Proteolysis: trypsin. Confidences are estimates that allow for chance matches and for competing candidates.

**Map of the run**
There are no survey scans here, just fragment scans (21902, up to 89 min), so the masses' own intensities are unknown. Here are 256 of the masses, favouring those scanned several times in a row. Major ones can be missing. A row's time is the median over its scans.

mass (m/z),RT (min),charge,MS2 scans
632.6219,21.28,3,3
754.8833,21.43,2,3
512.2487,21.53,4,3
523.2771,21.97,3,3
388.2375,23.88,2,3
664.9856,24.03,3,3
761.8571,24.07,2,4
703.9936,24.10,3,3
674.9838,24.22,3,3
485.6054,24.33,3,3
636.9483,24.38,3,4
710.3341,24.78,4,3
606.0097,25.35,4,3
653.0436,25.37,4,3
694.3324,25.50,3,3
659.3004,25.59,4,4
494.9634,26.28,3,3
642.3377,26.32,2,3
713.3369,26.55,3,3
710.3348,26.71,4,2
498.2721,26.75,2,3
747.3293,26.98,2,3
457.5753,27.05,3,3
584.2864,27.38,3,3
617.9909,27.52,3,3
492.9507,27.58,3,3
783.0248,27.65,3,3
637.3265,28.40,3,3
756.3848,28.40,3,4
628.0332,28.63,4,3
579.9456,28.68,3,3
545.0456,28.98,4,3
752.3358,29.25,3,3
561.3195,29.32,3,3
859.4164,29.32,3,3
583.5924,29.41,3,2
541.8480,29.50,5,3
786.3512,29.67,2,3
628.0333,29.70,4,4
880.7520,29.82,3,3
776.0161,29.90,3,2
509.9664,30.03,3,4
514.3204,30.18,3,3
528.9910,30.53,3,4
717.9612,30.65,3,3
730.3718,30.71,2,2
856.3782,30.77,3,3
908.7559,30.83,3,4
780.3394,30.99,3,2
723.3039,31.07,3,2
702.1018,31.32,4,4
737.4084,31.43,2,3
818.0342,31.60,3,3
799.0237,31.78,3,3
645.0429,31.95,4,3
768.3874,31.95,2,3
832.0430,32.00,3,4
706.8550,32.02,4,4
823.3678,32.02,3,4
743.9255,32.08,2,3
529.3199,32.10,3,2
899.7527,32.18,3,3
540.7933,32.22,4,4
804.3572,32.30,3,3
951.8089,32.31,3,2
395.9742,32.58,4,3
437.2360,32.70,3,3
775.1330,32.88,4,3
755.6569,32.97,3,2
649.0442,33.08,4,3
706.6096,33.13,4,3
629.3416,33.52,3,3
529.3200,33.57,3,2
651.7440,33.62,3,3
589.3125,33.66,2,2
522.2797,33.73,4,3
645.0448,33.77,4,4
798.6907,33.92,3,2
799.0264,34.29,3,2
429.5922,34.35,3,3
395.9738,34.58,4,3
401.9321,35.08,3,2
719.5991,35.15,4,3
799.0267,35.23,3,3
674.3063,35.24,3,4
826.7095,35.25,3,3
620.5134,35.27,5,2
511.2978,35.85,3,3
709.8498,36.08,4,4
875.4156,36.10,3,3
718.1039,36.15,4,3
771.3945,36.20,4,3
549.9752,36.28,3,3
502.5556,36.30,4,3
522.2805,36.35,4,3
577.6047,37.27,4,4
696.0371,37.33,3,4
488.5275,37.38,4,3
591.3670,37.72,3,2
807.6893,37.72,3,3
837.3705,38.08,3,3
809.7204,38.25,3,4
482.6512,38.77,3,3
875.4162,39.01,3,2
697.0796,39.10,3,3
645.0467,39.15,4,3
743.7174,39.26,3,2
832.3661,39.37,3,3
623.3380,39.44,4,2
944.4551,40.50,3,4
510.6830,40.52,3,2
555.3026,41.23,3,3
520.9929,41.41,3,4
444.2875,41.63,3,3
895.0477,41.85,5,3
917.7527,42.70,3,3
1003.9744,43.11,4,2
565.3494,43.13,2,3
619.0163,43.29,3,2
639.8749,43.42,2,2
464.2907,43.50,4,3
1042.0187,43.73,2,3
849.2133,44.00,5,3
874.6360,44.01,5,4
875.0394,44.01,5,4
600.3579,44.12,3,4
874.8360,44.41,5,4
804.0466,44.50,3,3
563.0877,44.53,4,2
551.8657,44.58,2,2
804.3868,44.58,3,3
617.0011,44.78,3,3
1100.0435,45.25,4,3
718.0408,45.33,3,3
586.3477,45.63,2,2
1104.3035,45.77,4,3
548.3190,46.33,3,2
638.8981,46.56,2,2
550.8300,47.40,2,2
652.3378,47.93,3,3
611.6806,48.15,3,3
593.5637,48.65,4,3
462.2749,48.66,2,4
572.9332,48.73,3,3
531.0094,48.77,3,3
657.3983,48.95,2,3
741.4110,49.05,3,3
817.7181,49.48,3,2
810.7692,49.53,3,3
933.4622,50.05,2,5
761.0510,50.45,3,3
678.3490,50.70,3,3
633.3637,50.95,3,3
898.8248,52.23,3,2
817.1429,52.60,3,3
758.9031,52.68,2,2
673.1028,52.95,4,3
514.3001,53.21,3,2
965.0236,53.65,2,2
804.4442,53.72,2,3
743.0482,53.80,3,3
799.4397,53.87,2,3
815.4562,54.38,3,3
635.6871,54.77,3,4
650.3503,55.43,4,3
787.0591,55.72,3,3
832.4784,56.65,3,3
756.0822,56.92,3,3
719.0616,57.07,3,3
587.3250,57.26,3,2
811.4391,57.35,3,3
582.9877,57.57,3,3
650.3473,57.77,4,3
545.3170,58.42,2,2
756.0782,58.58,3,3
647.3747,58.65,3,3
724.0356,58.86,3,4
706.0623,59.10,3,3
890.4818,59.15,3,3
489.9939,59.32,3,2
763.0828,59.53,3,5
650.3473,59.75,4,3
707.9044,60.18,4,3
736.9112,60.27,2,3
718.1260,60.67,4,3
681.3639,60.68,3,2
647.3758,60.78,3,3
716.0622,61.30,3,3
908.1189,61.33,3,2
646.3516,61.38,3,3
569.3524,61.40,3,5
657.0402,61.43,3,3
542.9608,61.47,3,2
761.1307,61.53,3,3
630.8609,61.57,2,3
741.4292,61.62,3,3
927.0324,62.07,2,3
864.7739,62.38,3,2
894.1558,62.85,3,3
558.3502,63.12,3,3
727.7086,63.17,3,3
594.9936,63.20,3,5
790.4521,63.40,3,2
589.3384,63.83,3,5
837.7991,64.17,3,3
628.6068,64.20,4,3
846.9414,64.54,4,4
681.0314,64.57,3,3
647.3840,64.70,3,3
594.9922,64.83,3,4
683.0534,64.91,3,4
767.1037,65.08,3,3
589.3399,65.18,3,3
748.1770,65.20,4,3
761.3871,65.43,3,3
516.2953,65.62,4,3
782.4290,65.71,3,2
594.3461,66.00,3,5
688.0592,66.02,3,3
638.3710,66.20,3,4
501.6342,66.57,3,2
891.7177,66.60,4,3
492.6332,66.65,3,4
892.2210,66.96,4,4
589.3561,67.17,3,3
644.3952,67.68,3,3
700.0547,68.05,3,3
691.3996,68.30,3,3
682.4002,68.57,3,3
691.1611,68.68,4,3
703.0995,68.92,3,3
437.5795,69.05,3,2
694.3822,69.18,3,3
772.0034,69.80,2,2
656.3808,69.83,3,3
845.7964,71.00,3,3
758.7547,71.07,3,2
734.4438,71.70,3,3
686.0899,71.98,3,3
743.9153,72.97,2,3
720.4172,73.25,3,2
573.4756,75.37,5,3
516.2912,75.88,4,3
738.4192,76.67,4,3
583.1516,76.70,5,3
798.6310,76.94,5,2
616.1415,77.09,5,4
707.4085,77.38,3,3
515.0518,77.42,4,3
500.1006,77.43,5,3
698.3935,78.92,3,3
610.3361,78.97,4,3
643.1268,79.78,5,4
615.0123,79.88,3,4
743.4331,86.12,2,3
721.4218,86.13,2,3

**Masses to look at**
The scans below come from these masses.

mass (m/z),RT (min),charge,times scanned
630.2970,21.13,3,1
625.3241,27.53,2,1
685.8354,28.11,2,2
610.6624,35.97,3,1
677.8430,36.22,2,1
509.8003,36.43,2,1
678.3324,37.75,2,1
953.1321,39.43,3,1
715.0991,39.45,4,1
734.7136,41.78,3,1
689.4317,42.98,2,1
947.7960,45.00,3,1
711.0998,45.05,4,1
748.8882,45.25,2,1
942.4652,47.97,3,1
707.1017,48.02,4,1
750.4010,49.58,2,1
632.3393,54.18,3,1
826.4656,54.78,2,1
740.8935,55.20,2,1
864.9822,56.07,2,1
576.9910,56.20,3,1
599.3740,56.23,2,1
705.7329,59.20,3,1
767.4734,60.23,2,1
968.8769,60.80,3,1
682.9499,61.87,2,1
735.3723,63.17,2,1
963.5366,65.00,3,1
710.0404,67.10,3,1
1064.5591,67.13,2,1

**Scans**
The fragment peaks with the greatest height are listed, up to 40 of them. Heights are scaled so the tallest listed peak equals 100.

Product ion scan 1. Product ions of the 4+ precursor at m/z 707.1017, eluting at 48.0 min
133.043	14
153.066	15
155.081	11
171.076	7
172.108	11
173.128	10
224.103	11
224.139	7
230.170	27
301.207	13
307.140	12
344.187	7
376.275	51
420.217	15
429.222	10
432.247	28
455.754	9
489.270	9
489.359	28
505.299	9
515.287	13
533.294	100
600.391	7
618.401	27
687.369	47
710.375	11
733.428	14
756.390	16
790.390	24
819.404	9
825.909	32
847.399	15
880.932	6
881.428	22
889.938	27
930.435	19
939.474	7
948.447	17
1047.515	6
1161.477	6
Identified fragments: 133.043 (imm. C(cam)), 155.081 (int(PG)), 230.170 (tag ion), 301.207 (b1), 376.275 (y1), 432.247 (b2), 489.359 (y2), 505.299 (a3), 515.287 (b3-H2O), 533.294 (b3), 600.391 (y3-H2O), 618.401 (y3), 687.369 (b5), 710.375 (y10²⁺), 733.428 (y4), 790.390 (y11²⁺), 819.404 (a6), 825.909 (y12²⁺), 847.399 (b6), 880.932 (y13-H2O²⁺), 881.428 (y13-NH3²⁺), 889.938 (y13²⁺), 930.435 (b7-H2O), 939.474 (y14²⁺), 948.447 (b7), 1047.515 (b8)
Peptide: [+229.1629]-AMTPGC[+57.0215]TVQAC[+57.0215]GLRDNMDELK[+229.1629]
ID confidence: very strong
Alternative assignments: none

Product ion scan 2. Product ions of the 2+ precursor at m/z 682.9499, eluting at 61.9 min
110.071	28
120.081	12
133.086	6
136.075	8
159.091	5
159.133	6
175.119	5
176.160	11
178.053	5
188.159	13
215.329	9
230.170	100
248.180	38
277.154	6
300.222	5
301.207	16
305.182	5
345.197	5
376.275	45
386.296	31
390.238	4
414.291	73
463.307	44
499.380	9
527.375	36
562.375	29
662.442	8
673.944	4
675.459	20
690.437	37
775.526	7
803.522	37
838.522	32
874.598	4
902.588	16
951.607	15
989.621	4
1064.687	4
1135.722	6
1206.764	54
Identified fragments: 136.075 (imm. Y), 230.170 (tag ion), 301.207 (b1), 376.275 (y1), 386.296 (a2), 390.238 (int(IYI)), 414.291 (b2), 662.442 (a4), 673.944 (parent-H2O²⁺), 675.459 (y4), 690.437 (b4), 951.607 (y6), 989.621 (b7), 1064.687 (y7)
Peptide: [+229.1629]-AIYISVLK[+229.1629]
ID confidence: weak
Alternative assignments: [+229.1629]-AIYSIVLK[+229.1629] - very weak
The order of two neighbouring residues is in doubt.

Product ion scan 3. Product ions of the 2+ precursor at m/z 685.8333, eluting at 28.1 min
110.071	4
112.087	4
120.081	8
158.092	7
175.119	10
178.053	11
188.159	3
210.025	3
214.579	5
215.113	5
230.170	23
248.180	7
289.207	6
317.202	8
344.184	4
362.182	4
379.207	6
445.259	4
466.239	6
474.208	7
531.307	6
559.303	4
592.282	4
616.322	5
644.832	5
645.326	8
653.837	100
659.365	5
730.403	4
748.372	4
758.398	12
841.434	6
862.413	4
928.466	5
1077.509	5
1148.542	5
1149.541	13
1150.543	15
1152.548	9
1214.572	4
Identified fragments: 112.087 (imm. R-NH3), 120.081 (imm. F), 158.092 (y1-NH3), 175.119 (y1), 215.113 (y2-NH3), 230.170 (tag ion), 289.207 (a1), 317.202 (b1), 362.182 (y3-NH3), 379.207 (y3), 445.259 (b2), 466.239 (y4), 531.307 (a3), 559.303 (b3), 616.322 (b4), 653.837 (parent-CH4SO²⁺), 730.403 (a6), 748.372 (y8-CH4SO), 758.398 (b6), 841.434 (b7-CH4SO), 862.413 (y9-CH4SO), 928.466 (b8-CH4SO)
Peptide: [+229.1629]-SQNGAAM[+15.9949]SFGR
ID confidence: strong
Alternative assignments: none

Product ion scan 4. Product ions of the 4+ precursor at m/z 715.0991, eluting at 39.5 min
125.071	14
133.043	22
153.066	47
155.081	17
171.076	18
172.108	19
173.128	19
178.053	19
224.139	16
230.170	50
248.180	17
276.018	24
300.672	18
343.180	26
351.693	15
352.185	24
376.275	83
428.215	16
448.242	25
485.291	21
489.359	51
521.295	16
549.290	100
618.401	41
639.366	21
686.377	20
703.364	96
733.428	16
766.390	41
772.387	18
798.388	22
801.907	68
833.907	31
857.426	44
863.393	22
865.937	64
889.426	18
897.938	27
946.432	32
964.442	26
Against scan 1, the neutral mass is about 31.99 Da heavier. Shared peaks include scan 1's y1, y2, y3 and y4.
Identified fragments: 133.043 (imm. C(cam)), 155.081 (int(PG)), 230.170 (tag ion), 376.275 (y1), 448.242 (b2), 485.291 (b3-CH4SO), 489.359 (y2), 521.295 (a3), 549.290 (b3), 618.401 (y3), 639.366 (b5-CH4SO), 703.364 (b5), 733.428 (y4), 766.390 (y11-CH4SO²⁺), 798.388 (y11²⁺), 801.907 (y12-CH4SO²⁺), 833.907 (y12²⁺), 863.393 (b6), 865.937 (y13-CH4SO²⁺), 889.426 (y13-NH3²⁺), 897.938 (y13²⁺), 946.432 (b7-H2O), 964.442 (b7)
Peptide: [+229.1629]-AM[+15.9949]TPGC[+57.0215]TVQAC[+57.0215]GLRDNM[+15.9949]DELK[+229.1629]
ID confidence: very strong
Alternative assignments: none

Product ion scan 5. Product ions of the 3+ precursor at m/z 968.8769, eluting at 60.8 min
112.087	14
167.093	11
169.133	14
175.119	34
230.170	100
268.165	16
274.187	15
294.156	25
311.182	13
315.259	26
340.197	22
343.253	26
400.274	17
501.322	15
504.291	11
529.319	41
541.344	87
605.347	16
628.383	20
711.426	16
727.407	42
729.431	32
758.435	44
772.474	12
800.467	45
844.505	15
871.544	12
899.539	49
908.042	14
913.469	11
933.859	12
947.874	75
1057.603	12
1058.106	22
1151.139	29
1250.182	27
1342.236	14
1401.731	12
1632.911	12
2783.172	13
Identified fragments: 112.087 (imm. R-NH3), 175.119 (y1), 230.170 (tag ion), 268.165 (int(AVP)), 274.187 (y2), 311.182 (int(PGR)), 315.259 (a1), 343.253 (b1), 400.274 (b2), 501.322 (a3), 529.319 (b3), 541.344 (y5-CH4SO), 605.347 (y5), 628.383 (b4), 711.426 (b5-H2O), 727.407 (y7-CH4SO), 729.431 (b5), 772.474 (a6), 800.467 (b6), 871.544 (a7), 899.539 (b7), 908.042 (b16²⁺), 913.469 (y9-CH4SO), 1057.603 (b19²⁺), 1058.106 (b19²⁺ iso1)
Peptide: [+229.1629]-LGEVTAVPGRPIPVAQLADADALM[+15.9949]VR
ID confidence: strong
Alternative assignments: none

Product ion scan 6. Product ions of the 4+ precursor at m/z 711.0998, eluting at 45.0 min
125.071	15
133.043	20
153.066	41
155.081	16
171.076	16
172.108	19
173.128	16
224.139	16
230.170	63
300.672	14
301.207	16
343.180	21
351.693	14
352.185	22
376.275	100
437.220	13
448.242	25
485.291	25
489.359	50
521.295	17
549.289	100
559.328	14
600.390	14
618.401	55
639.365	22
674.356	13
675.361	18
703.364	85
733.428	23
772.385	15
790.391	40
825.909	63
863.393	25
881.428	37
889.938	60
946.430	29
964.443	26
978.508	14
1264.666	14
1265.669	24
Compared with scan 4, this peptide measures about 16.00 Da lighter. Recurring here: scan 4's b3, b5, b6, b7, y1, y2, y3 and y4. Shifted by that mass, divided by the ion's charge: scan 4's y11²⁺ to 790.391, y12²⁺ to 825.909, y13²⁺ to 889.938.
Identified fragments: 133.043 (imm. C(cam)), 155.081 (int(PG)), 230.170 (tag ion), 301.207 (b1), 376.275 (y1), 448.242 (b2), 485.291 (b3-CH4SO), 489.359 (y2), 521.295 (a3), 549.289 (b3), 600.390 (y3-H2O), 618.401 (y3), 639.365 (b5-CH4SO), 703.364 (b5), 733.428 (y4), 790.391 (y11²⁺), 825.909 (y12²⁺), 863.393 (b6), 881.428 (y13-NH3²⁺), 889.938 (y13²⁺), 946.430 (b7-H2O), 964.443 (b7), 978.508 (y6)
Peptide: [+229.1629]-AM[+15.9949]TPGC[+57.0215]TVQAC[+57.0215]GLRDNMDELK[+229.1629]
ID confidence: very strong
Alternative assignments: none

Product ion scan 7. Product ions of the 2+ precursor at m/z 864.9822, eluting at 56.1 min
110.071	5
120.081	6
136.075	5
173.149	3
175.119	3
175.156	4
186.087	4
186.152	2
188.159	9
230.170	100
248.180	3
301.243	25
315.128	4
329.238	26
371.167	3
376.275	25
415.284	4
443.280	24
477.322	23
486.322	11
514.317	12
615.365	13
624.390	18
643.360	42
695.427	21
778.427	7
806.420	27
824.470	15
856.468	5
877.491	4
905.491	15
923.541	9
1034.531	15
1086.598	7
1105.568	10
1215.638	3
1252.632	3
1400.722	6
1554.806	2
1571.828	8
Identified fragments: 120.081 (imm. F), 136.075 (imm. Y), 186.087 (int(NA)), 230.170 (tag ion), 301.243 (a1), 315.128 (int(NAE)), 329.238 (b1), 376.275 (y1), 415.284 (a2), 443.280 (b2), 477.322 (y2), 486.322 (a3), 514.317 (b3), 615.365 (a4), 624.390 (y3), 643.360 (b4), 695.427 (y4), 778.427 (a5), 806.420 (b5), 824.470 (y5), 856.468 (parent-NH3²⁺), 877.491 (a6), 905.491 (b6), 923.541 (y6), 1034.531 (b7), 1086.598 (y7), 1105.568 (b8), 1215.638 (y8), 1252.632 (b9), 1400.722 (y10)
Peptide: [+229.1629]-VNAEYVEAFTK[+229.1629]
ID confidence: very strong
Alternative assignments: none

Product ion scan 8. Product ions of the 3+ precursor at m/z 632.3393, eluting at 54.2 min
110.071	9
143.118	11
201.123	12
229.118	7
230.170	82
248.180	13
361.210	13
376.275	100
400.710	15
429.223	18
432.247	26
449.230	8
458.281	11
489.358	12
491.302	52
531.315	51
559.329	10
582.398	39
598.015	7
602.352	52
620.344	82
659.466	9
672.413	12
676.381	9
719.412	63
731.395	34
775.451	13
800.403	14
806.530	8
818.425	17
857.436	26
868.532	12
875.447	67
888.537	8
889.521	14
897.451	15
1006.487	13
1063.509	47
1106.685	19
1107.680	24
Identified fragments: 201.123 (int(VE-CO)), 229.118 (int(VE)), 230.170 (tag ion), 361.210 (b1), 376.275 (y1), 432.247 (b2), 491.302 (y2), 531.315 (b3), 602.352 (b4), 620.344 (y3), 719.412 (y4), 731.395 (b5), 818.425 (b6), 857.436 (b7-H2O), 875.447 (b7), 889.521 (y6), 1006.487 (b8), 1063.509 (b9)
Peptide: [+229.1629]-MAVAESGMGIVEDK[+229.1629]
ID confidence: very strong
Alternative assignments: none
Probable second peptide in the scan: [+229.1629]-ESILLTIPPGSQAGQR (3+, m/z 632.70): 559.329 (b3), 672.413 (b4), 800.403 (y8), 897.451 (y9)

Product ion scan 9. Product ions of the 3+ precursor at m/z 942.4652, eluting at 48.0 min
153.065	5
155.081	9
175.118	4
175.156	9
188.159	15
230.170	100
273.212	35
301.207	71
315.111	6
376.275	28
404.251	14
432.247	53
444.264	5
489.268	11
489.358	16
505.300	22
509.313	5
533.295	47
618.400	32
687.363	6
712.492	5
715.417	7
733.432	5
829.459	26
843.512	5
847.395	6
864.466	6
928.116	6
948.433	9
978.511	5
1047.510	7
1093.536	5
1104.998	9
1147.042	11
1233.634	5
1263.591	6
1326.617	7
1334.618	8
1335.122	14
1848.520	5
The same neutral mass as scan 1, at another charge and at about the same time. Shared peaks include scan 1's b5, b6, b7, b8, y1, y2, y3 and y4.
Identified fragments: 155.081 (int(PG)), 230.170 (tag ion), 273.212 (a1), 301.207 (b1), 315.111 (int(PGC[+57.0215])), 376.275 (y1), 404.251 (a2), 432.247 (b2), 489.358 (y2), 505.300 (a3), 533.295 (b3), 618.400 (y3), 687.363 (b5), 715.417 (y4-H2O), 733.432 (y4), 847.395 (b6), 864.466 (y5), 948.433 (b7), 978.511 (y6), 1047.510 (b8), 1093.536 (y7), 1147.042 (y18²⁺)
Peptide: [+229.1629]-AMTPGC[+57.0215]TVQAC[+57.0215]GLRDNMDELK[+229.1629]
ID confidence: very strong
Alternative assignments: none

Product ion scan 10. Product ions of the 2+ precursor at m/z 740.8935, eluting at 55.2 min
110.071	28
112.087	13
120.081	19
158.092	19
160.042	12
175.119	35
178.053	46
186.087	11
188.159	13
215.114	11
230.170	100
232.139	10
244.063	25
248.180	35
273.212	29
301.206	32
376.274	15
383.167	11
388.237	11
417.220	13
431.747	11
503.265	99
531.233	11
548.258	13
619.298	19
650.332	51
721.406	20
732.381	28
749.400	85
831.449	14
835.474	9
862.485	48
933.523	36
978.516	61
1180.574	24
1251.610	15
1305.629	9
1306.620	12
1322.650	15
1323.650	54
Identified fragments: 112.087 (imm. R-NH3), 120.081 (imm. F), 158.092 (y1-NH3), 175.119 (y1), 186.087 (int(GQ)), 215.114 (y2-NH3), 230.170 (tag ion), 232.139 (y2), 273.212 (a1), 301.206 (b1), 388.237 (b2), 417.220 (y4), 503.265 (b3), 531.233 (y5-NH3), 548.258 (y5), 619.298 (y6), 650.332 (b4), 721.406 (a5), 732.381 (y7), 749.400 (b5), 831.449 (y8), 862.485 (b6), 933.523 (b7), 978.516 (y9), 1180.574 (y11)
Peptide: [+229.1629]-ASDFVLAMGQGR
ID confidence: very strong
Alternative assignments: none

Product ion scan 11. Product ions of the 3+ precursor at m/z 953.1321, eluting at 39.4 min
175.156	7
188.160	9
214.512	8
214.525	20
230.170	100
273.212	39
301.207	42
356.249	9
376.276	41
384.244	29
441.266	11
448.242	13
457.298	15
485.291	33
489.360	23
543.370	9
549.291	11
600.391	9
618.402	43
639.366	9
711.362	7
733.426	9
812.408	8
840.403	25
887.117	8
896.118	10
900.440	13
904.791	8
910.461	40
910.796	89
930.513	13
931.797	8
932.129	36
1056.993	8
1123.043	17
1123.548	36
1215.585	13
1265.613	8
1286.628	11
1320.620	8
Same neutral mass as scan 4, in a different charge state and at about the same time. The peaks in common include scan 4's b2, b3, y1, y2, y3 and y4.
Identified fragments: 230.170 (tag ion), 273.212 (a1), 301.207 (b1), 376.276 (y1), 384.244 (b2-CH4SO), 448.242 (b2), 485.291 (b3-CH4SO), 489.360 (y2), 549.291 (b3), 600.391 (y3-H2O), 618.402 (y3), 639.366 (b5-CH4SO), 733.426 (y4), 900.440 (b7-CH4SO), 930.513 (y6-CH4SO), 931.797 (parent-CH4SO³⁺)
Peptide: [+229.1629]-AM[+15.9949]TPGC[+57.0215]TVQAC[+57.0215]GLRDNM[+15.9949]DELK[+229.1629]
ID confidence: strong
Alternative assignments: none

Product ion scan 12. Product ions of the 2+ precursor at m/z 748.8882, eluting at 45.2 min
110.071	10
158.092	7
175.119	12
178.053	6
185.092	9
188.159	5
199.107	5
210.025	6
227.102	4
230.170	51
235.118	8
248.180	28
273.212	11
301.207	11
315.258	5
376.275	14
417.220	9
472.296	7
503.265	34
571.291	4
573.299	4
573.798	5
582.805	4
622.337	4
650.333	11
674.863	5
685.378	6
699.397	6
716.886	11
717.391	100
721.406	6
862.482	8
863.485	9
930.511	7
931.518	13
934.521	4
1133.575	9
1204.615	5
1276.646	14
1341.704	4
Relative to scan 10, the neutral mass is about 15.99 Da heavier. Recurring here: that scan's b1, b3, b4, b6, y1 and y4.
Identified fragments: 158.092 (y1-NH3), 175.119 (y1), 230.170 (tag ion), 273.212 (a1), 301.207 (b1), 417.220 (y4), 503.265 (b3), 571.291 (y6-CH4SO), 622.337 (a4), 650.333 (b4), 716.886 (parent-CH4SO²⁺), 862.482 (b6), 930.511 (y9-CH4SO)
Peptide: [+229.1629]-ASDFVLAM[+15.9949]GQGR
ID confidence: very strong
Alternative assignments: none

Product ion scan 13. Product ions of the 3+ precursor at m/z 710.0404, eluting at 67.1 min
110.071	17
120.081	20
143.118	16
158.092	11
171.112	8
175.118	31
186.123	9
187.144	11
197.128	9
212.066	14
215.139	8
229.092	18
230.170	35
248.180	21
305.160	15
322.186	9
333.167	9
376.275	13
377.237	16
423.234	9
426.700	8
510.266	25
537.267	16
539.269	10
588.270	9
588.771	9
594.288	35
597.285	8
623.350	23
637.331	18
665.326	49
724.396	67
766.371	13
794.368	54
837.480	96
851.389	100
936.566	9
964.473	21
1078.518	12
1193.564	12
Identified fragments: 120.081 (imm. F), 143.118 (int(GL-CO)), 158.092 (y1-NH3), 171.112 (int(GL)), 175.118 (y1), 187.144 (int(IT-CO)), 197.128 (int(IT-H2O)), 215.139 (int(IT)), 229.092 (int(NN)), 230.170 (tag ion), 305.160 (y2-NH3), 322.186 (y2), 377.237 (b1), 423.234 (y3), 510.266 (y4), 537.267 (b2), 594.288 (b3), 623.350 (y5), 637.331 (a4), 665.326 (b4), 724.396 (y6), 766.371 (a5), 794.368 (b5), 837.480 (y7), 851.389 (b6), 964.473 (b7), 1078.518 (b8)
Peptide: [+229.1629]-FC[+57.0215]GAEGLNNVITLSTFR
ID confidence: very strong
Alternative assignments: none

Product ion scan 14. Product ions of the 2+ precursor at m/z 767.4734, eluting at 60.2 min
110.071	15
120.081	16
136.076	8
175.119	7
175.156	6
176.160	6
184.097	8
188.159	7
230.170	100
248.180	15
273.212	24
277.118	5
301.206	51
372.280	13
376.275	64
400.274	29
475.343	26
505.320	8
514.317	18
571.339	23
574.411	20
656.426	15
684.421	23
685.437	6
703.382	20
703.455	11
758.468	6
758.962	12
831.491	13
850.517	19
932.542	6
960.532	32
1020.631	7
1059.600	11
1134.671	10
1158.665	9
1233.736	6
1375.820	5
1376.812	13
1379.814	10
Identified fragments: 120.081 (imm. F), 230.170 (tag ion), 273.212 (a1), 277.118 (int(FE)), 301.206 (b1), 372.280 (a2), 376.275 (y1), 400.274 (b2), 475.343 (y2), 514.317 (b3), 571.339 (b4), 574.411 (y3), 656.426 (a5), 684.421 (b5), 685.437 (y4-H2O), 703.455 (y4), 758.468 (parent-H2O²⁺), 758.962 (parent-NH3²⁺), 831.491 (b6), 850.517 (y5), 932.542 (a7), 960.532 (b7), 1020.631 (y7), 1059.600 (b8), 1134.671 (y8), 1158.665 (b9), 1233.736 (y9)
Peptide: [+229.1629]-AVNGLFEVVK[+229.1629]
ID confidence: very strong
Alternative assignments: none

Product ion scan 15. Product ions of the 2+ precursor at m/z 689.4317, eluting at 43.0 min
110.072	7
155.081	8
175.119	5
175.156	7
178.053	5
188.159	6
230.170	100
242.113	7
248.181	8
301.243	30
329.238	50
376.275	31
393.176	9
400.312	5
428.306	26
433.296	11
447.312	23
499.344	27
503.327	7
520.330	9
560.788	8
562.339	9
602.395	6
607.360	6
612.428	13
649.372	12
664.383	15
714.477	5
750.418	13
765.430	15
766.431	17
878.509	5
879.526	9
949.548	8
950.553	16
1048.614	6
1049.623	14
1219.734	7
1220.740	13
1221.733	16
Identified fragments: 230.170 (tag ion), 301.243 (a1), 329.238 (b1), 376.275 (y1), 400.312 (a2), 428.306 (b2), 433.296 (y2), 499.344 (b3), 520.330 (y3), 607.360 (y4), 612.428 (b4), 664.383 (y5), 765.430 (y6), 766.431 (y6 iso1), 878.509 (y7), 949.548 (y8), 950.553 (y8 iso1), 1048.614 (y9), 1049.623 (y9 iso1)
Peptide: [+229.1629]-VVALTGSSGK[+229.1629] isolated at M+1
ID confidence: very strong
Alternative assignments: none

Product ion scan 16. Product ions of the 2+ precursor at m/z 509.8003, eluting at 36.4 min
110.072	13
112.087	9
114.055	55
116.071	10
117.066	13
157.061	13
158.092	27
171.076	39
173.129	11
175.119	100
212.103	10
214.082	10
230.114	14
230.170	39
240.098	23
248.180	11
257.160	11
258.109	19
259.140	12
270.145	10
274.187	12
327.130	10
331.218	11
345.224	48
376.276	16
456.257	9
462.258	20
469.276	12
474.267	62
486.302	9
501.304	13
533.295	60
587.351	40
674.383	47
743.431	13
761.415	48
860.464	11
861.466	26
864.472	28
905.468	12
Identified fragments: 112.087 (imm. R-NH3), 158.092 (y1-NH3), 175.119 (y1), 230.170 (tag ion), 259.140 (y2-NH3), 331.218 (b1), 462.258 (b2), 469.276 (y4-NH3), 486.302 (y4), 533.295 (b3), 743.431 (b5)
Peptide: [+229.1629]-TMAPLTR
ID confidence: very strong
Alternative assignments: none

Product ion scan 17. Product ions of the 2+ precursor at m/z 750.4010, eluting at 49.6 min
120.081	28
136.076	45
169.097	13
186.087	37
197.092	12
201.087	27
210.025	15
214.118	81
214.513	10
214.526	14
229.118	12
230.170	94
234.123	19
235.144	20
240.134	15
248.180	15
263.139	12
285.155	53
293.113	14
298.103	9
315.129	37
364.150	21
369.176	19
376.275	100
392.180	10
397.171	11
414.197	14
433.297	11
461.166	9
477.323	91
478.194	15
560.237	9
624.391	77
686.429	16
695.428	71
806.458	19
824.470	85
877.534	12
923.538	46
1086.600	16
Compared with scan 7, this peptide measures about 229.16 Da lighter. The peaks in common include that scan's y1, y2, y3, y4, y5, y6 and y7. Shifted by that mass: scan 7's b2 to 214.118, b3 to 285.155, b4 to 414.197.
Identified fragments: 120.081 (imm. F), 136.076 (imm. Y), 186.087 (int(NA)), 197.092 (b2-NH3), 201.087 (int(AE)), 214.118 (b2), 229.118 (int(VE)), 230.170 (tag ion), 235.144 (int(YV-CO)), 263.139 (int(YV)), 285.155 (b3), 293.113 (int(EY)), 315.129 (int(NAE)), 364.150 (int(AEY)), 376.275 (y1), 392.180 (int(EYV)), 397.171 (b4-NH3), 414.197 (b4), 477.323 (y2), 478.194 (int(NAEY)), 560.237 (b5-NH3), 624.391 (y3), 695.428 (y4), 806.458 (y5-H2O), 824.470 (y5), 923.538 (y6), 1086.600 (y7)
Peptide: VNAEYVEAFTK[+229.1629]
ID confidence: very strong
Alternative assignments: none

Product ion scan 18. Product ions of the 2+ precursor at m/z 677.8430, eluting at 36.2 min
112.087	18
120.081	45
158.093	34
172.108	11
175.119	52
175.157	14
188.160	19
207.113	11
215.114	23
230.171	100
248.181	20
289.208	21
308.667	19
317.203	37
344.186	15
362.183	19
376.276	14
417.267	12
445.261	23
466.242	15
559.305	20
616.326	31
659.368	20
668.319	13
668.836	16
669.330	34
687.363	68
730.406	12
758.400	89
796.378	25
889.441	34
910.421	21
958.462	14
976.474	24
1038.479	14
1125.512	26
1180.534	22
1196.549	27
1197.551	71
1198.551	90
Compared with scan 3, the neutral mass is about 15.98 Da lighter. Recurring here: that scan's b1, b2, b3, b4, b6, y1 and y4.
Identified fragments: 112.087 (imm. R-NH3), 120.081 (imm. F), 158.093 (y1-NH3), 175.119 (y1), 215.114 (y2-NH3), 230.171 (tag ion), 289.208 (a1), 317.203 (b1), 362.183 (y3-NH3), 417.267 (a2), 445.261 (b2), 466.242 (y4), 559.305 (b3), 616.326 (b4), 659.368 (a5), 668.319 (y6), 668.836 (parent-H2O²⁺), 669.330 (parent-NH3²⁺), 687.363 (b5), 730.406 (a6), 758.400 (b6), 796.378 (y8), 889.441 (b7), 910.421 (y9), 958.462 (b8-H2O), 976.474 (b8), 1038.479 (y10)
Peptide: [+229.1629]-SQNGAAMSFGR
ID confidence: very strong
Alternative assignments: none

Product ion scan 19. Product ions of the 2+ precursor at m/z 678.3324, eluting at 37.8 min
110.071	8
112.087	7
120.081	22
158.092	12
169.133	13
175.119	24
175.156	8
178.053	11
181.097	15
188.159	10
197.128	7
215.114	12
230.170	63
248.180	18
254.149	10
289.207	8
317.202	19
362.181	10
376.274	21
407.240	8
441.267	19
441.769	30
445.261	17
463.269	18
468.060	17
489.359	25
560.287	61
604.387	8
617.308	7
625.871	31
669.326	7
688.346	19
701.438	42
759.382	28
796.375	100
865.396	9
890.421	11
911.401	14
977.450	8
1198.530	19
Relative to scan 18, this peptide measures about 0.98 Da heavier. Recurring here: scan 18's b1, b2, y1 and y8. Shifted by that mass: scan 18's b3 to 560.287, b4 to 617.308, b5 to 688.346, b6 to 759.382, b7 to 890.421.
Identified fragments: 112.087 (imm. R-NH3), 120.081 (imm. F), 158.092 (y1-NH3), 175.119 (y1), 215.114 (y2-NH3), 230.170 (tag ion), 289.207 (a1), 317.202 (b1), 362.181 (y3-NH3), 445.261 (b2), 560.287 (b3), 617.308 (b4), 669.326 (parent-H2O²⁺), 688.346 (b5), 759.382 (b6), 796.375 (y8), 890.421 (b7), 911.401 (y9), 977.450 (b8)
Peptide: [+229.1629]-SQN[+0.9840]GAAMSFGR
ID confidence: very strong
Alternative assignments: none

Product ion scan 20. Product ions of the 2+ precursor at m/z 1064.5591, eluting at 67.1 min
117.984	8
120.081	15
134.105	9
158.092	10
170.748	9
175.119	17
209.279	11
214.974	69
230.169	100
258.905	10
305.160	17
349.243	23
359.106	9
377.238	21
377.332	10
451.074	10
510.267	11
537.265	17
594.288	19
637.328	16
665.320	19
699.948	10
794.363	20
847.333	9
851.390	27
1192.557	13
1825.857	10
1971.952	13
Same neutral mass as scan 13, in a different charge state and at about the same time. Recurring here: scan 13's b1, b2, b3, b4, b5, b6, y1 and y4.
Identified fragments: 120.081 (imm. F), 158.092 (y1-NH3), 175.119 (y1), 230.169 (tag ion), 305.160 (y2-NH3), 349.243 (a1), 377.238 (b1), 510.267 (y4), 537.265 (b2), 594.288 (b3), 637.328 (a4), 665.320 (b4), 794.363 (b5), 851.390 (b6), 1192.557 (b9)
Peptide: [+229.1629]-FC[+57.0215]GAEGLNNVITLSTFR
ID confidence: very strong
Alternative assignments: none

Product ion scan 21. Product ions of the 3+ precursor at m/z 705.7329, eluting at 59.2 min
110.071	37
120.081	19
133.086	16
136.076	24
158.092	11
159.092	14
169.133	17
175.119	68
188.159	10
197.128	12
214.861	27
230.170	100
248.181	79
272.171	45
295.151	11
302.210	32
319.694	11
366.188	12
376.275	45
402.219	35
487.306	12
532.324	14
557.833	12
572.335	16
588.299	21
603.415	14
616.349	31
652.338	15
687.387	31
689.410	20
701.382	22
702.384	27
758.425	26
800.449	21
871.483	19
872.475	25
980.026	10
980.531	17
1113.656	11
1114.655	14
Identified fragments: 159.092 (imm. W), 230.170 (tag ion), 302.210 (y3²⁺), 376.275 (y1), 402.219 (b2), 588.299 (b3), 603.415 (y3), 701.382 (b4), 800.449 (b5), 871.483 (b6), 1113.656 (y8), 1114.655 (y8 iso1)
Peptide: [+229.1629]-GDWLVAMPQGLDARK[+229.1629]
ID confidence: strong
Alternative assignments: none
Probable second peptide in the scan: [+229.1629]-SVAEAANTPVALVFGRER (3+, m/z 706.06): 175.119 (y1), 487.306 (b3), 616.349 (b4), 687.387 (b5), 758.425 (b6)

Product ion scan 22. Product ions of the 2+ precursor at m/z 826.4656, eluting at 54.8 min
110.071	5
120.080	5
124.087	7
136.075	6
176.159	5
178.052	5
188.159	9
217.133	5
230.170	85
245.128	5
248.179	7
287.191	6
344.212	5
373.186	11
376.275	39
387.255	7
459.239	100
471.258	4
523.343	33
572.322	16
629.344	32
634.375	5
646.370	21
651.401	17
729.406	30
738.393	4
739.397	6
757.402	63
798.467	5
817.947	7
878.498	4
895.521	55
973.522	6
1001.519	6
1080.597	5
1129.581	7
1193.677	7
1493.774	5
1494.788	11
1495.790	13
Identified fragments: 120.080 (imm. F), 217.133 (int(PF-CO)), 230.170 (tag ion), 245.128 (int(PF)), 287.191 (b1), 344.212 (b2), 373.186 (int(QPF)), 376.275 (y1), 459.239 (b3), 523.343 (y2), 572.322 (b4), 629.344 (b5), 634.375 (y3-NH3), 651.401 (y3), 729.406 (a6), 739.397 (b6-H2O), 757.402 (b6), 798.467 (y4), 817.947 (parent-NH3²⁺), 878.498 (y5-NH3), 895.521 (y5), 973.522 (a8), 1001.519 (b8), 1080.597 (y7), 1129.581 (b9), 1193.677 (y8)
Peptide: [+229.1629]-GGDLGQPFQFK[+229.1629]
ID confidence: very strong
Alternative assignments: none

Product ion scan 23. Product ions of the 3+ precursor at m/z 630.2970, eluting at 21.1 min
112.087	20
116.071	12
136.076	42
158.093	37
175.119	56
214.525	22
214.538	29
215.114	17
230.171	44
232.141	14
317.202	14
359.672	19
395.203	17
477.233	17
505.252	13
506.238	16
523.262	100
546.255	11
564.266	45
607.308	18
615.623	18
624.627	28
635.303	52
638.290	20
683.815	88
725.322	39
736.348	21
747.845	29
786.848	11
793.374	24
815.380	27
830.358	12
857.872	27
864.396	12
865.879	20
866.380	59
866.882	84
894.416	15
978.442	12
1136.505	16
Identified fragments: 112.087 (imm. R-NH3), 136.076 (imm. Y), 158.093 (y1-NH3), 175.119 (y1), 215.114 (y2-NH3), 230.171 (tag ion), 232.141 (y2), 317.202 (b1), 395.203 (y3), 477.233 (b2), 505.252 (y4-H2O), 506.238 (y4-NH3), 523.262 (y4), 546.255 (b3-H2O), 564.266 (b3), 607.308 (a4), 624.627 (parent-NH3³⁺), 635.303 (b4), 638.290 (y5), 683.815 (b11²⁺), 725.322 (y6), 736.348 (b5), 747.845 (b12²⁺), 786.848 (y14²⁺), 793.374 (b6), 864.396 (y7-NH3), 894.416 (b7), 978.442 (y8-NH3), 1136.505 (y10-NH3)
Peptide: [+229.1629]-SC[+57.0215]SATGTNRSDQYGR
ID confidence: very strong
Alternative assignments: none

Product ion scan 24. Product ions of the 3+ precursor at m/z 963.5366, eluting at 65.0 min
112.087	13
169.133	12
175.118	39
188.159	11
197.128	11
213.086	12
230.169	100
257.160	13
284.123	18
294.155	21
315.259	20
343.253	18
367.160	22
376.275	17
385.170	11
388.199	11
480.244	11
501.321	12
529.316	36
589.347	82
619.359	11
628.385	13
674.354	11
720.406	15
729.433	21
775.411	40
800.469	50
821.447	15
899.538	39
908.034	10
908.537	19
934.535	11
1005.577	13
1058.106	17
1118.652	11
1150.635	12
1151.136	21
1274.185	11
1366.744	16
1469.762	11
Compared with scan 5, this peptide measures about 16.02 Da lighter. Recurring here: that scan's b1, b3, b4, b5, b6, b7, b16²⁺ and y1.
Identified fragments: 112.087 (imm. R-NH3), 169.133 (int(VP-CO)), 175.118 (y1), 197.128 (int(VP)), 230.169 (tag ion), 257.160 (y2-NH3), 315.259 (a1), 343.253 (b1), 388.199 (y3-NH3), 501.321 (a3), 529.316 (b3), 589.347 (y5), 628.385 (b4), 729.433 (b5), 775.411 (y7), 800.469 (b6), 899.538 (b7), 908.034 (b16²⁺), 908.537 (b16²⁺ iso1), 1150.635 (b21²⁺), 1151.136 (b21²⁺ iso1), 1469.762 (y14)
Peptide: [+229.1629]-LGEVTAVPGRPIPVAQLADADALMVR
ID confidence: strong
Alternative assignments: none

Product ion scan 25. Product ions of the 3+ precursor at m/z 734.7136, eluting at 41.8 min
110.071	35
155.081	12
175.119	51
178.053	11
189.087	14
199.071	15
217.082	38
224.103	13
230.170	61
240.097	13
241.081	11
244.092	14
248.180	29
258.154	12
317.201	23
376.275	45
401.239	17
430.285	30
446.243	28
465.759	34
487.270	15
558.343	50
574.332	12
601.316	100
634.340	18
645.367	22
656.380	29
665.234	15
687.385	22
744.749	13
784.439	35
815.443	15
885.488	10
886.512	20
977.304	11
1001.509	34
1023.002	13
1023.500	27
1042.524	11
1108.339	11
Identified fragments: 175.119 (y1), 230.170 (tag ion), 317.201 (b1), 401.239 (y7²⁺), 430.285 (b2), 465.759 (y8²⁺), 558.343 (b3), 574.332 (y5), 601.316 (y11²⁺), 645.367 (y6), 687.385 (b4), 784.439 (y7-NH3), 815.443 (b5), 1001.509 (b7), 1042.524 (y9-NH3)
Peptide: [+229.1629]-SLQEQADAAEERAGTLQR
ID confidence: very strong
Alternative assignments: none

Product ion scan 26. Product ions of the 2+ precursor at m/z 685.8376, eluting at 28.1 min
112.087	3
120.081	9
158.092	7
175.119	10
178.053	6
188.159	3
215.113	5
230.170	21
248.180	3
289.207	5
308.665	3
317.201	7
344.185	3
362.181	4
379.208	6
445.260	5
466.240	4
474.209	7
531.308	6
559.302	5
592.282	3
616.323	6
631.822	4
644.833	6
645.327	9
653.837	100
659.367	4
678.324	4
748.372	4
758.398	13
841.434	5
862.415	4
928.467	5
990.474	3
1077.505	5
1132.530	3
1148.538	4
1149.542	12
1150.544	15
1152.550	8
Same precursor as scan 3 and at about the same time. Recurring here: scan 3's b1, b2, b3, b4, b6, y1, y3 and y4.
Identified fragments: 112.087 (imm. R-NH3), 120.081 (imm. F), 158.092 (y1-NH3), 175.119 (y1), 215.113 (y2-NH3), 230.170 (tag ion), 289.207 (a1), 317.201 (b1), 362.181 (y3-NH3), 379.208 (y3), 445.260 (b2), 466.240 (y4), 531.308 (a3), 559.302 (b3), 616.323 (b4), 653.837 (parent-CH4SO²⁺), 748.372 (y8-CH4SO), 758.398 (b6), 841.434 (b7-CH4SO), 862.415 (y9-CH4SO), 928.467 (b8-CH4SO), 990.474 (y10-CH4SO)
Peptide: [+229.1629]-SQNGAAM[+15.9949]SFGR
ID confidence: very strong
Alternative assignments: none

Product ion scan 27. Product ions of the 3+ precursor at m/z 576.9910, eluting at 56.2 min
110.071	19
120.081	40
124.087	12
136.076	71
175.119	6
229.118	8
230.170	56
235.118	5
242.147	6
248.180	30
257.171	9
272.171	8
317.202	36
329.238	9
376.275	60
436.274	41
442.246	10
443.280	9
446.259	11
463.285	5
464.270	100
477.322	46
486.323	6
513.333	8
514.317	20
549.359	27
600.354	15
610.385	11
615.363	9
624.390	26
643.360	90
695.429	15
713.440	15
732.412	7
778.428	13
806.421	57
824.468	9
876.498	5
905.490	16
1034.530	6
The same neutral mass as scan 7, in a different charge state and at about the same time. The peaks in common include that scan's b5, b6, b7, y1, y2, y3, y4 and y5.
Identified fragments: 120.081 (imm. F), 136.076 (imm. Y), 229.118 (int(VE)), 230.170 (tag ion), 329.238 (b1), 376.275 (y1), 443.280 (b2), 477.322 (y2), 486.323 (a3), 514.317 (b3), 615.363 (a4), 624.390 (y3), 643.360 (b4), 695.429 (y4), 778.428 (a5), 806.421 (b5), 824.468 (y5), 905.490 (b6), 1034.530 (b7)
Peptide: [+229.1629]-VNAEYVEAFTK[+229.1629]
ID confidence: very strong
Alternative assignments: none

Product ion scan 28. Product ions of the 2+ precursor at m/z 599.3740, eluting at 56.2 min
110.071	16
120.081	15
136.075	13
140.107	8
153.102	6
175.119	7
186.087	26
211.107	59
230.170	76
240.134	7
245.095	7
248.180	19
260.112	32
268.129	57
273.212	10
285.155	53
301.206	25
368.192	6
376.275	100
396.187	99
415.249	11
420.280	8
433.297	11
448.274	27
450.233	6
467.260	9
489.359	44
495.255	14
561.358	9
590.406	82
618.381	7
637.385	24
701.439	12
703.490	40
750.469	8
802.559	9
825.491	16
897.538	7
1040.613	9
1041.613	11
Identified fragments: 120.081 (imm. F), 230.170 (tag ion), 273.212 (a1), 301.206 (b1), 376.275 (y1), 420.280 (a2), 433.297 (y2), 448.274 (b2), 561.358 (b3), 618.381 (b4), 637.385 (y4), 750.469 (y5), 897.538 (y6)
Peptide: [+229.1629]-AFIGFGK[+229.1629]
ID confidence: very strong
Alternative assignments: none

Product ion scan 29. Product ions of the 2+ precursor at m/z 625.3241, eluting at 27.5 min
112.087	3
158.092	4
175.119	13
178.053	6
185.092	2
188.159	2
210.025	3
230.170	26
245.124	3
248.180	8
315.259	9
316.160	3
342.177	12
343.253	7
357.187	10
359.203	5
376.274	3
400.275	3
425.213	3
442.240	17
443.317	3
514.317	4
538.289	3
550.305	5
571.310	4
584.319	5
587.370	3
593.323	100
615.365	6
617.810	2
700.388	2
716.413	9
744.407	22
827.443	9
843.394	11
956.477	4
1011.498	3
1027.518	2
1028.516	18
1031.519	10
Identified fragments: 112.087 (imm. R-NH3), 158.092 (y1-NH3), 175.119 (y1), 230.170 (tag ion), 245.124 (y2-NH3), 315.259 (a1), 342.177 (y3-NH3), 343.253 (b1), 359.203 (y3), 400.275 (b2), 442.240 (y4-CH4SO), 514.317 (b3), 587.370 (a4), 593.323 (parent-CH4SO²⁺), 615.365 (b4), 716.413 (a5), 744.407 (b5), 827.443 (b6-CH4SO), 843.394 (y8-CH4SO)
Peptide: [+229.1629]-IGNTEM[+15.9949]PSR
ID confidence: very strong
Alternative assignments: none

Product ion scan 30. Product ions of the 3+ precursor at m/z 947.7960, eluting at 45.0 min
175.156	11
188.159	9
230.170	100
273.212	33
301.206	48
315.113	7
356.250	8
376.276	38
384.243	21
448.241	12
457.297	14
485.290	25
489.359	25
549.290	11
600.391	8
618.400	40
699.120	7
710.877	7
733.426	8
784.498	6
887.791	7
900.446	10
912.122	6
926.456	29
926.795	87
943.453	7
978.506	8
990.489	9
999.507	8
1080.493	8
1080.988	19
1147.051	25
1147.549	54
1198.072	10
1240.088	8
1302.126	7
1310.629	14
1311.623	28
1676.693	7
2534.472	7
The same neutral mass as scan 6, in a different charge state and at about the same time. The peaks in common include scan 6's b1, b2, b3, y1, y2, y3, y4 and y6.
Identified fragments: 230.170 (tag ion), 273.212 (a1), 301.206 (b1), 315.113 (int(PGC[+57.0215])), 376.276 (y1), 384.243 (b2-CH4SO), 448.241 (b2), 485.290 (b3-CH4SO), 489.359 (y2), 549.290 (b3), 600.391 (y3-H2O), 618.400 (y3), 733.426 (y4), 900.446 (b7-CH4SO), 926.456 (parent-CH4SO³⁺), 926.795 (parent-CH4SO³⁺ iso1), 978.506 (y6), 999.507 (b8-CH4SO), 1147.051 (y18²⁺), 1147.549 (y18²⁺ iso1)
Peptide: [+229.1629]-AM[+15.9949]TPGC[+57.0215]TVQAC[+57.0215]GLRDNMDELK[+229.1629]
ID confidence: strong
Alternative assignments: none

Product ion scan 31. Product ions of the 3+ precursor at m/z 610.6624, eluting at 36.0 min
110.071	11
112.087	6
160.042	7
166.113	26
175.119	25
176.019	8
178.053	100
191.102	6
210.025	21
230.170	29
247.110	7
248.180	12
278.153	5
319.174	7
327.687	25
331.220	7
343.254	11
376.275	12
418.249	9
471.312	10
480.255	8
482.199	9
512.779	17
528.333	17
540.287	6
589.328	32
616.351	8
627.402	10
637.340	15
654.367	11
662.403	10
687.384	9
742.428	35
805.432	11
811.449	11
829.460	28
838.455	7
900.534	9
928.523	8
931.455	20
Identified fragments: 112.087 (imm. R-NH3), 166.113 (y2²⁺), 175.119 (y1), 230.170 (tag ion), 247.110 (int(VM[+15.9949])), 319.174 (y5-NH3²⁺), 327.687 (y5²⁺), 331.220 (y2), 343.254 (b1), 471.312 (b2), 480.255 (int(PPER)), 528.333 (b3), 540.287 (y4-NH3), 589.328 (parent-CH4SO³⁺), 627.402 (b4), 637.340 (y5-NH3), 654.367 (y5), 742.428 (b5), 811.449 (b6-H2O), 829.460 (b6), 838.455 (y7-CH4SO), 900.534 (a7), 928.523 (b7)
Peptide: [+229.1629]-LQGVDSVM[+15.9949]TPPERR
ID confidence: very strong
Alternative assignments: none

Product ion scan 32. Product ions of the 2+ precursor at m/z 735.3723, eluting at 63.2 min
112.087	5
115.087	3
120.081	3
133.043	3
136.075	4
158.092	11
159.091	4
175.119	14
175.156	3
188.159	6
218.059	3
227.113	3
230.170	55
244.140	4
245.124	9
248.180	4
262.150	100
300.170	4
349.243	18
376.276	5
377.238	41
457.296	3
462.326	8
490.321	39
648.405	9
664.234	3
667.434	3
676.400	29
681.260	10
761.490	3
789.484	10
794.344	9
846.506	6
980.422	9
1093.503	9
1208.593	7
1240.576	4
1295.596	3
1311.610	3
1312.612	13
Identified fragments: 112.087 (imm. R-NH3), 120.081 (imm. F), 133.043 (imm. C(cam)), 158.092 (y1-NH3), 159.091 (imm. W), 175.119 (y1), 218.059 (int(GC[+57.0215])), 230.170 (tag ion), 244.140 (y2-H2O), 245.124 (y2-NH3), 262.150 (y2), 300.170 (int(LW)), 349.243 (a1), 377.238 (b1), 462.326 (a2), 490.321 (b2), 648.405 (a3), 664.234 (y6-NH3), 676.400 (b3), 681.260 (y6), 761.490 (a4), 789.484 (b4), 794.344 (y7), 846.506 (b5), 980.422 (y8), 1093.503 (y9), 1208.593 (b8)
Peptide: [+229.1629]-FLWIGC[+57.0215]SDSR
ID confidence: very strong
Alternative assignments: none

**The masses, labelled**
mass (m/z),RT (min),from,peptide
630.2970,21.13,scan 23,[+229.1629]-SC[+57.0215]SATGTNRSDQYGR
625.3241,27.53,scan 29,[+229.1629]-IGNTEM[+15.9949]PSR
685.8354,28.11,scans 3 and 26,[+229.1629]-SQNGAAM[+15.9949]SFGR
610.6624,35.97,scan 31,[+229.1629]-LQGVDSVM[+15.9949]TPPERR
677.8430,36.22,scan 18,[+229.1629]-SQNGAAMSFGR
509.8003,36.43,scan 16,[+229.1629]-TMAPLTR
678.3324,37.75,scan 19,[+229.1629]-SQN[+0.9840]GAAMSFGR
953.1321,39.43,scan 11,[+229.1629]-AM[+15.9949]TPGC[+57.0215]TVQAC[+57.0215]GLRDNM[+15.9949]DELK[+229.1629]
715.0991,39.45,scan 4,[+229.1629]-AM[+15.9949]TPGC[+57.0215]TVQAC[+57.0215]GLRDNM[+15.9949]DELK[+229.1629]
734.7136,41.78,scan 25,[+229.1629]-SLQEQADAAEERAGTLQR
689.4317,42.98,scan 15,[+229.1629]-VVALTGSSGK[+229.1629] isolated at M+1
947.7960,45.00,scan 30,[+229.1629]-AM[+15.9949]TPGC[+57.0215]TVQAC[+57.0215]GLRDNMDELK[+229.1629]
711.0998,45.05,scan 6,[+229.1629]-AM[+15.9949]TPGC[+57.0215]TVQAC[+57.0215]GLRDNMDELK[+229.1629]
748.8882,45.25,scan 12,[+229.1629]-ASDFVLAM[+15.9949]GQGR
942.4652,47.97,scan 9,[+229.1629]-AMTPGC[+57.0215]TVQAC[+57.0215]GLRDNMDELK[+229.1629]
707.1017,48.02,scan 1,[+229.1629]-AMTPGC[+57.0215]TVQAC[+57.0215]GLRDNMDELK[+229.1629]
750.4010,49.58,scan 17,VNAEYVEAFTK[+229.1629]
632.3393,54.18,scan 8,[+229.1629]-MAVAESGMGIVEDK[+229.1629]
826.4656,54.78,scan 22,[+229.1629]-GGDLGQPFQFK[+229.1629]
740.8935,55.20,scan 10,[+229.1629]-ASDFVLAMGQGR
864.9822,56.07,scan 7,[+229.1629]-VNAEYVEAFTK[+229.1629]
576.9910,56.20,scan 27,[+229.1629]-VNAEYVEAFTK[+229.1629]
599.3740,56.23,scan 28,[+229.1629]-AFIGFGK[+229.1629]
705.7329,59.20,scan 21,[+229.1629]-GDWLVAMPQGLDARK[+229.1629]
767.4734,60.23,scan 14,[+229.1629]-AVNGLFEVVK[+229.1629]
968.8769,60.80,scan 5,[+229.1629]-LGEVTAVPGRPIPVAQLADADALM[+15.9949]VR
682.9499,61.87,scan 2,[+229.1629]-AIYISVLK[+229.1629] (uncertain)
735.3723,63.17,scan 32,[+229.1629]-FLWIGC[+57.0215]SDSR
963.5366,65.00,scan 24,[+229.1629]-LGEVTAVPGRPIPVAQLADADALMVR
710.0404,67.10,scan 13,[+229.1629]-FC[+57.0215]GAEGLNNVITLSTFR
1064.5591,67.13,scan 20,[+229.1629]-FC[+57.0215]GAEGLNNVITLSTFR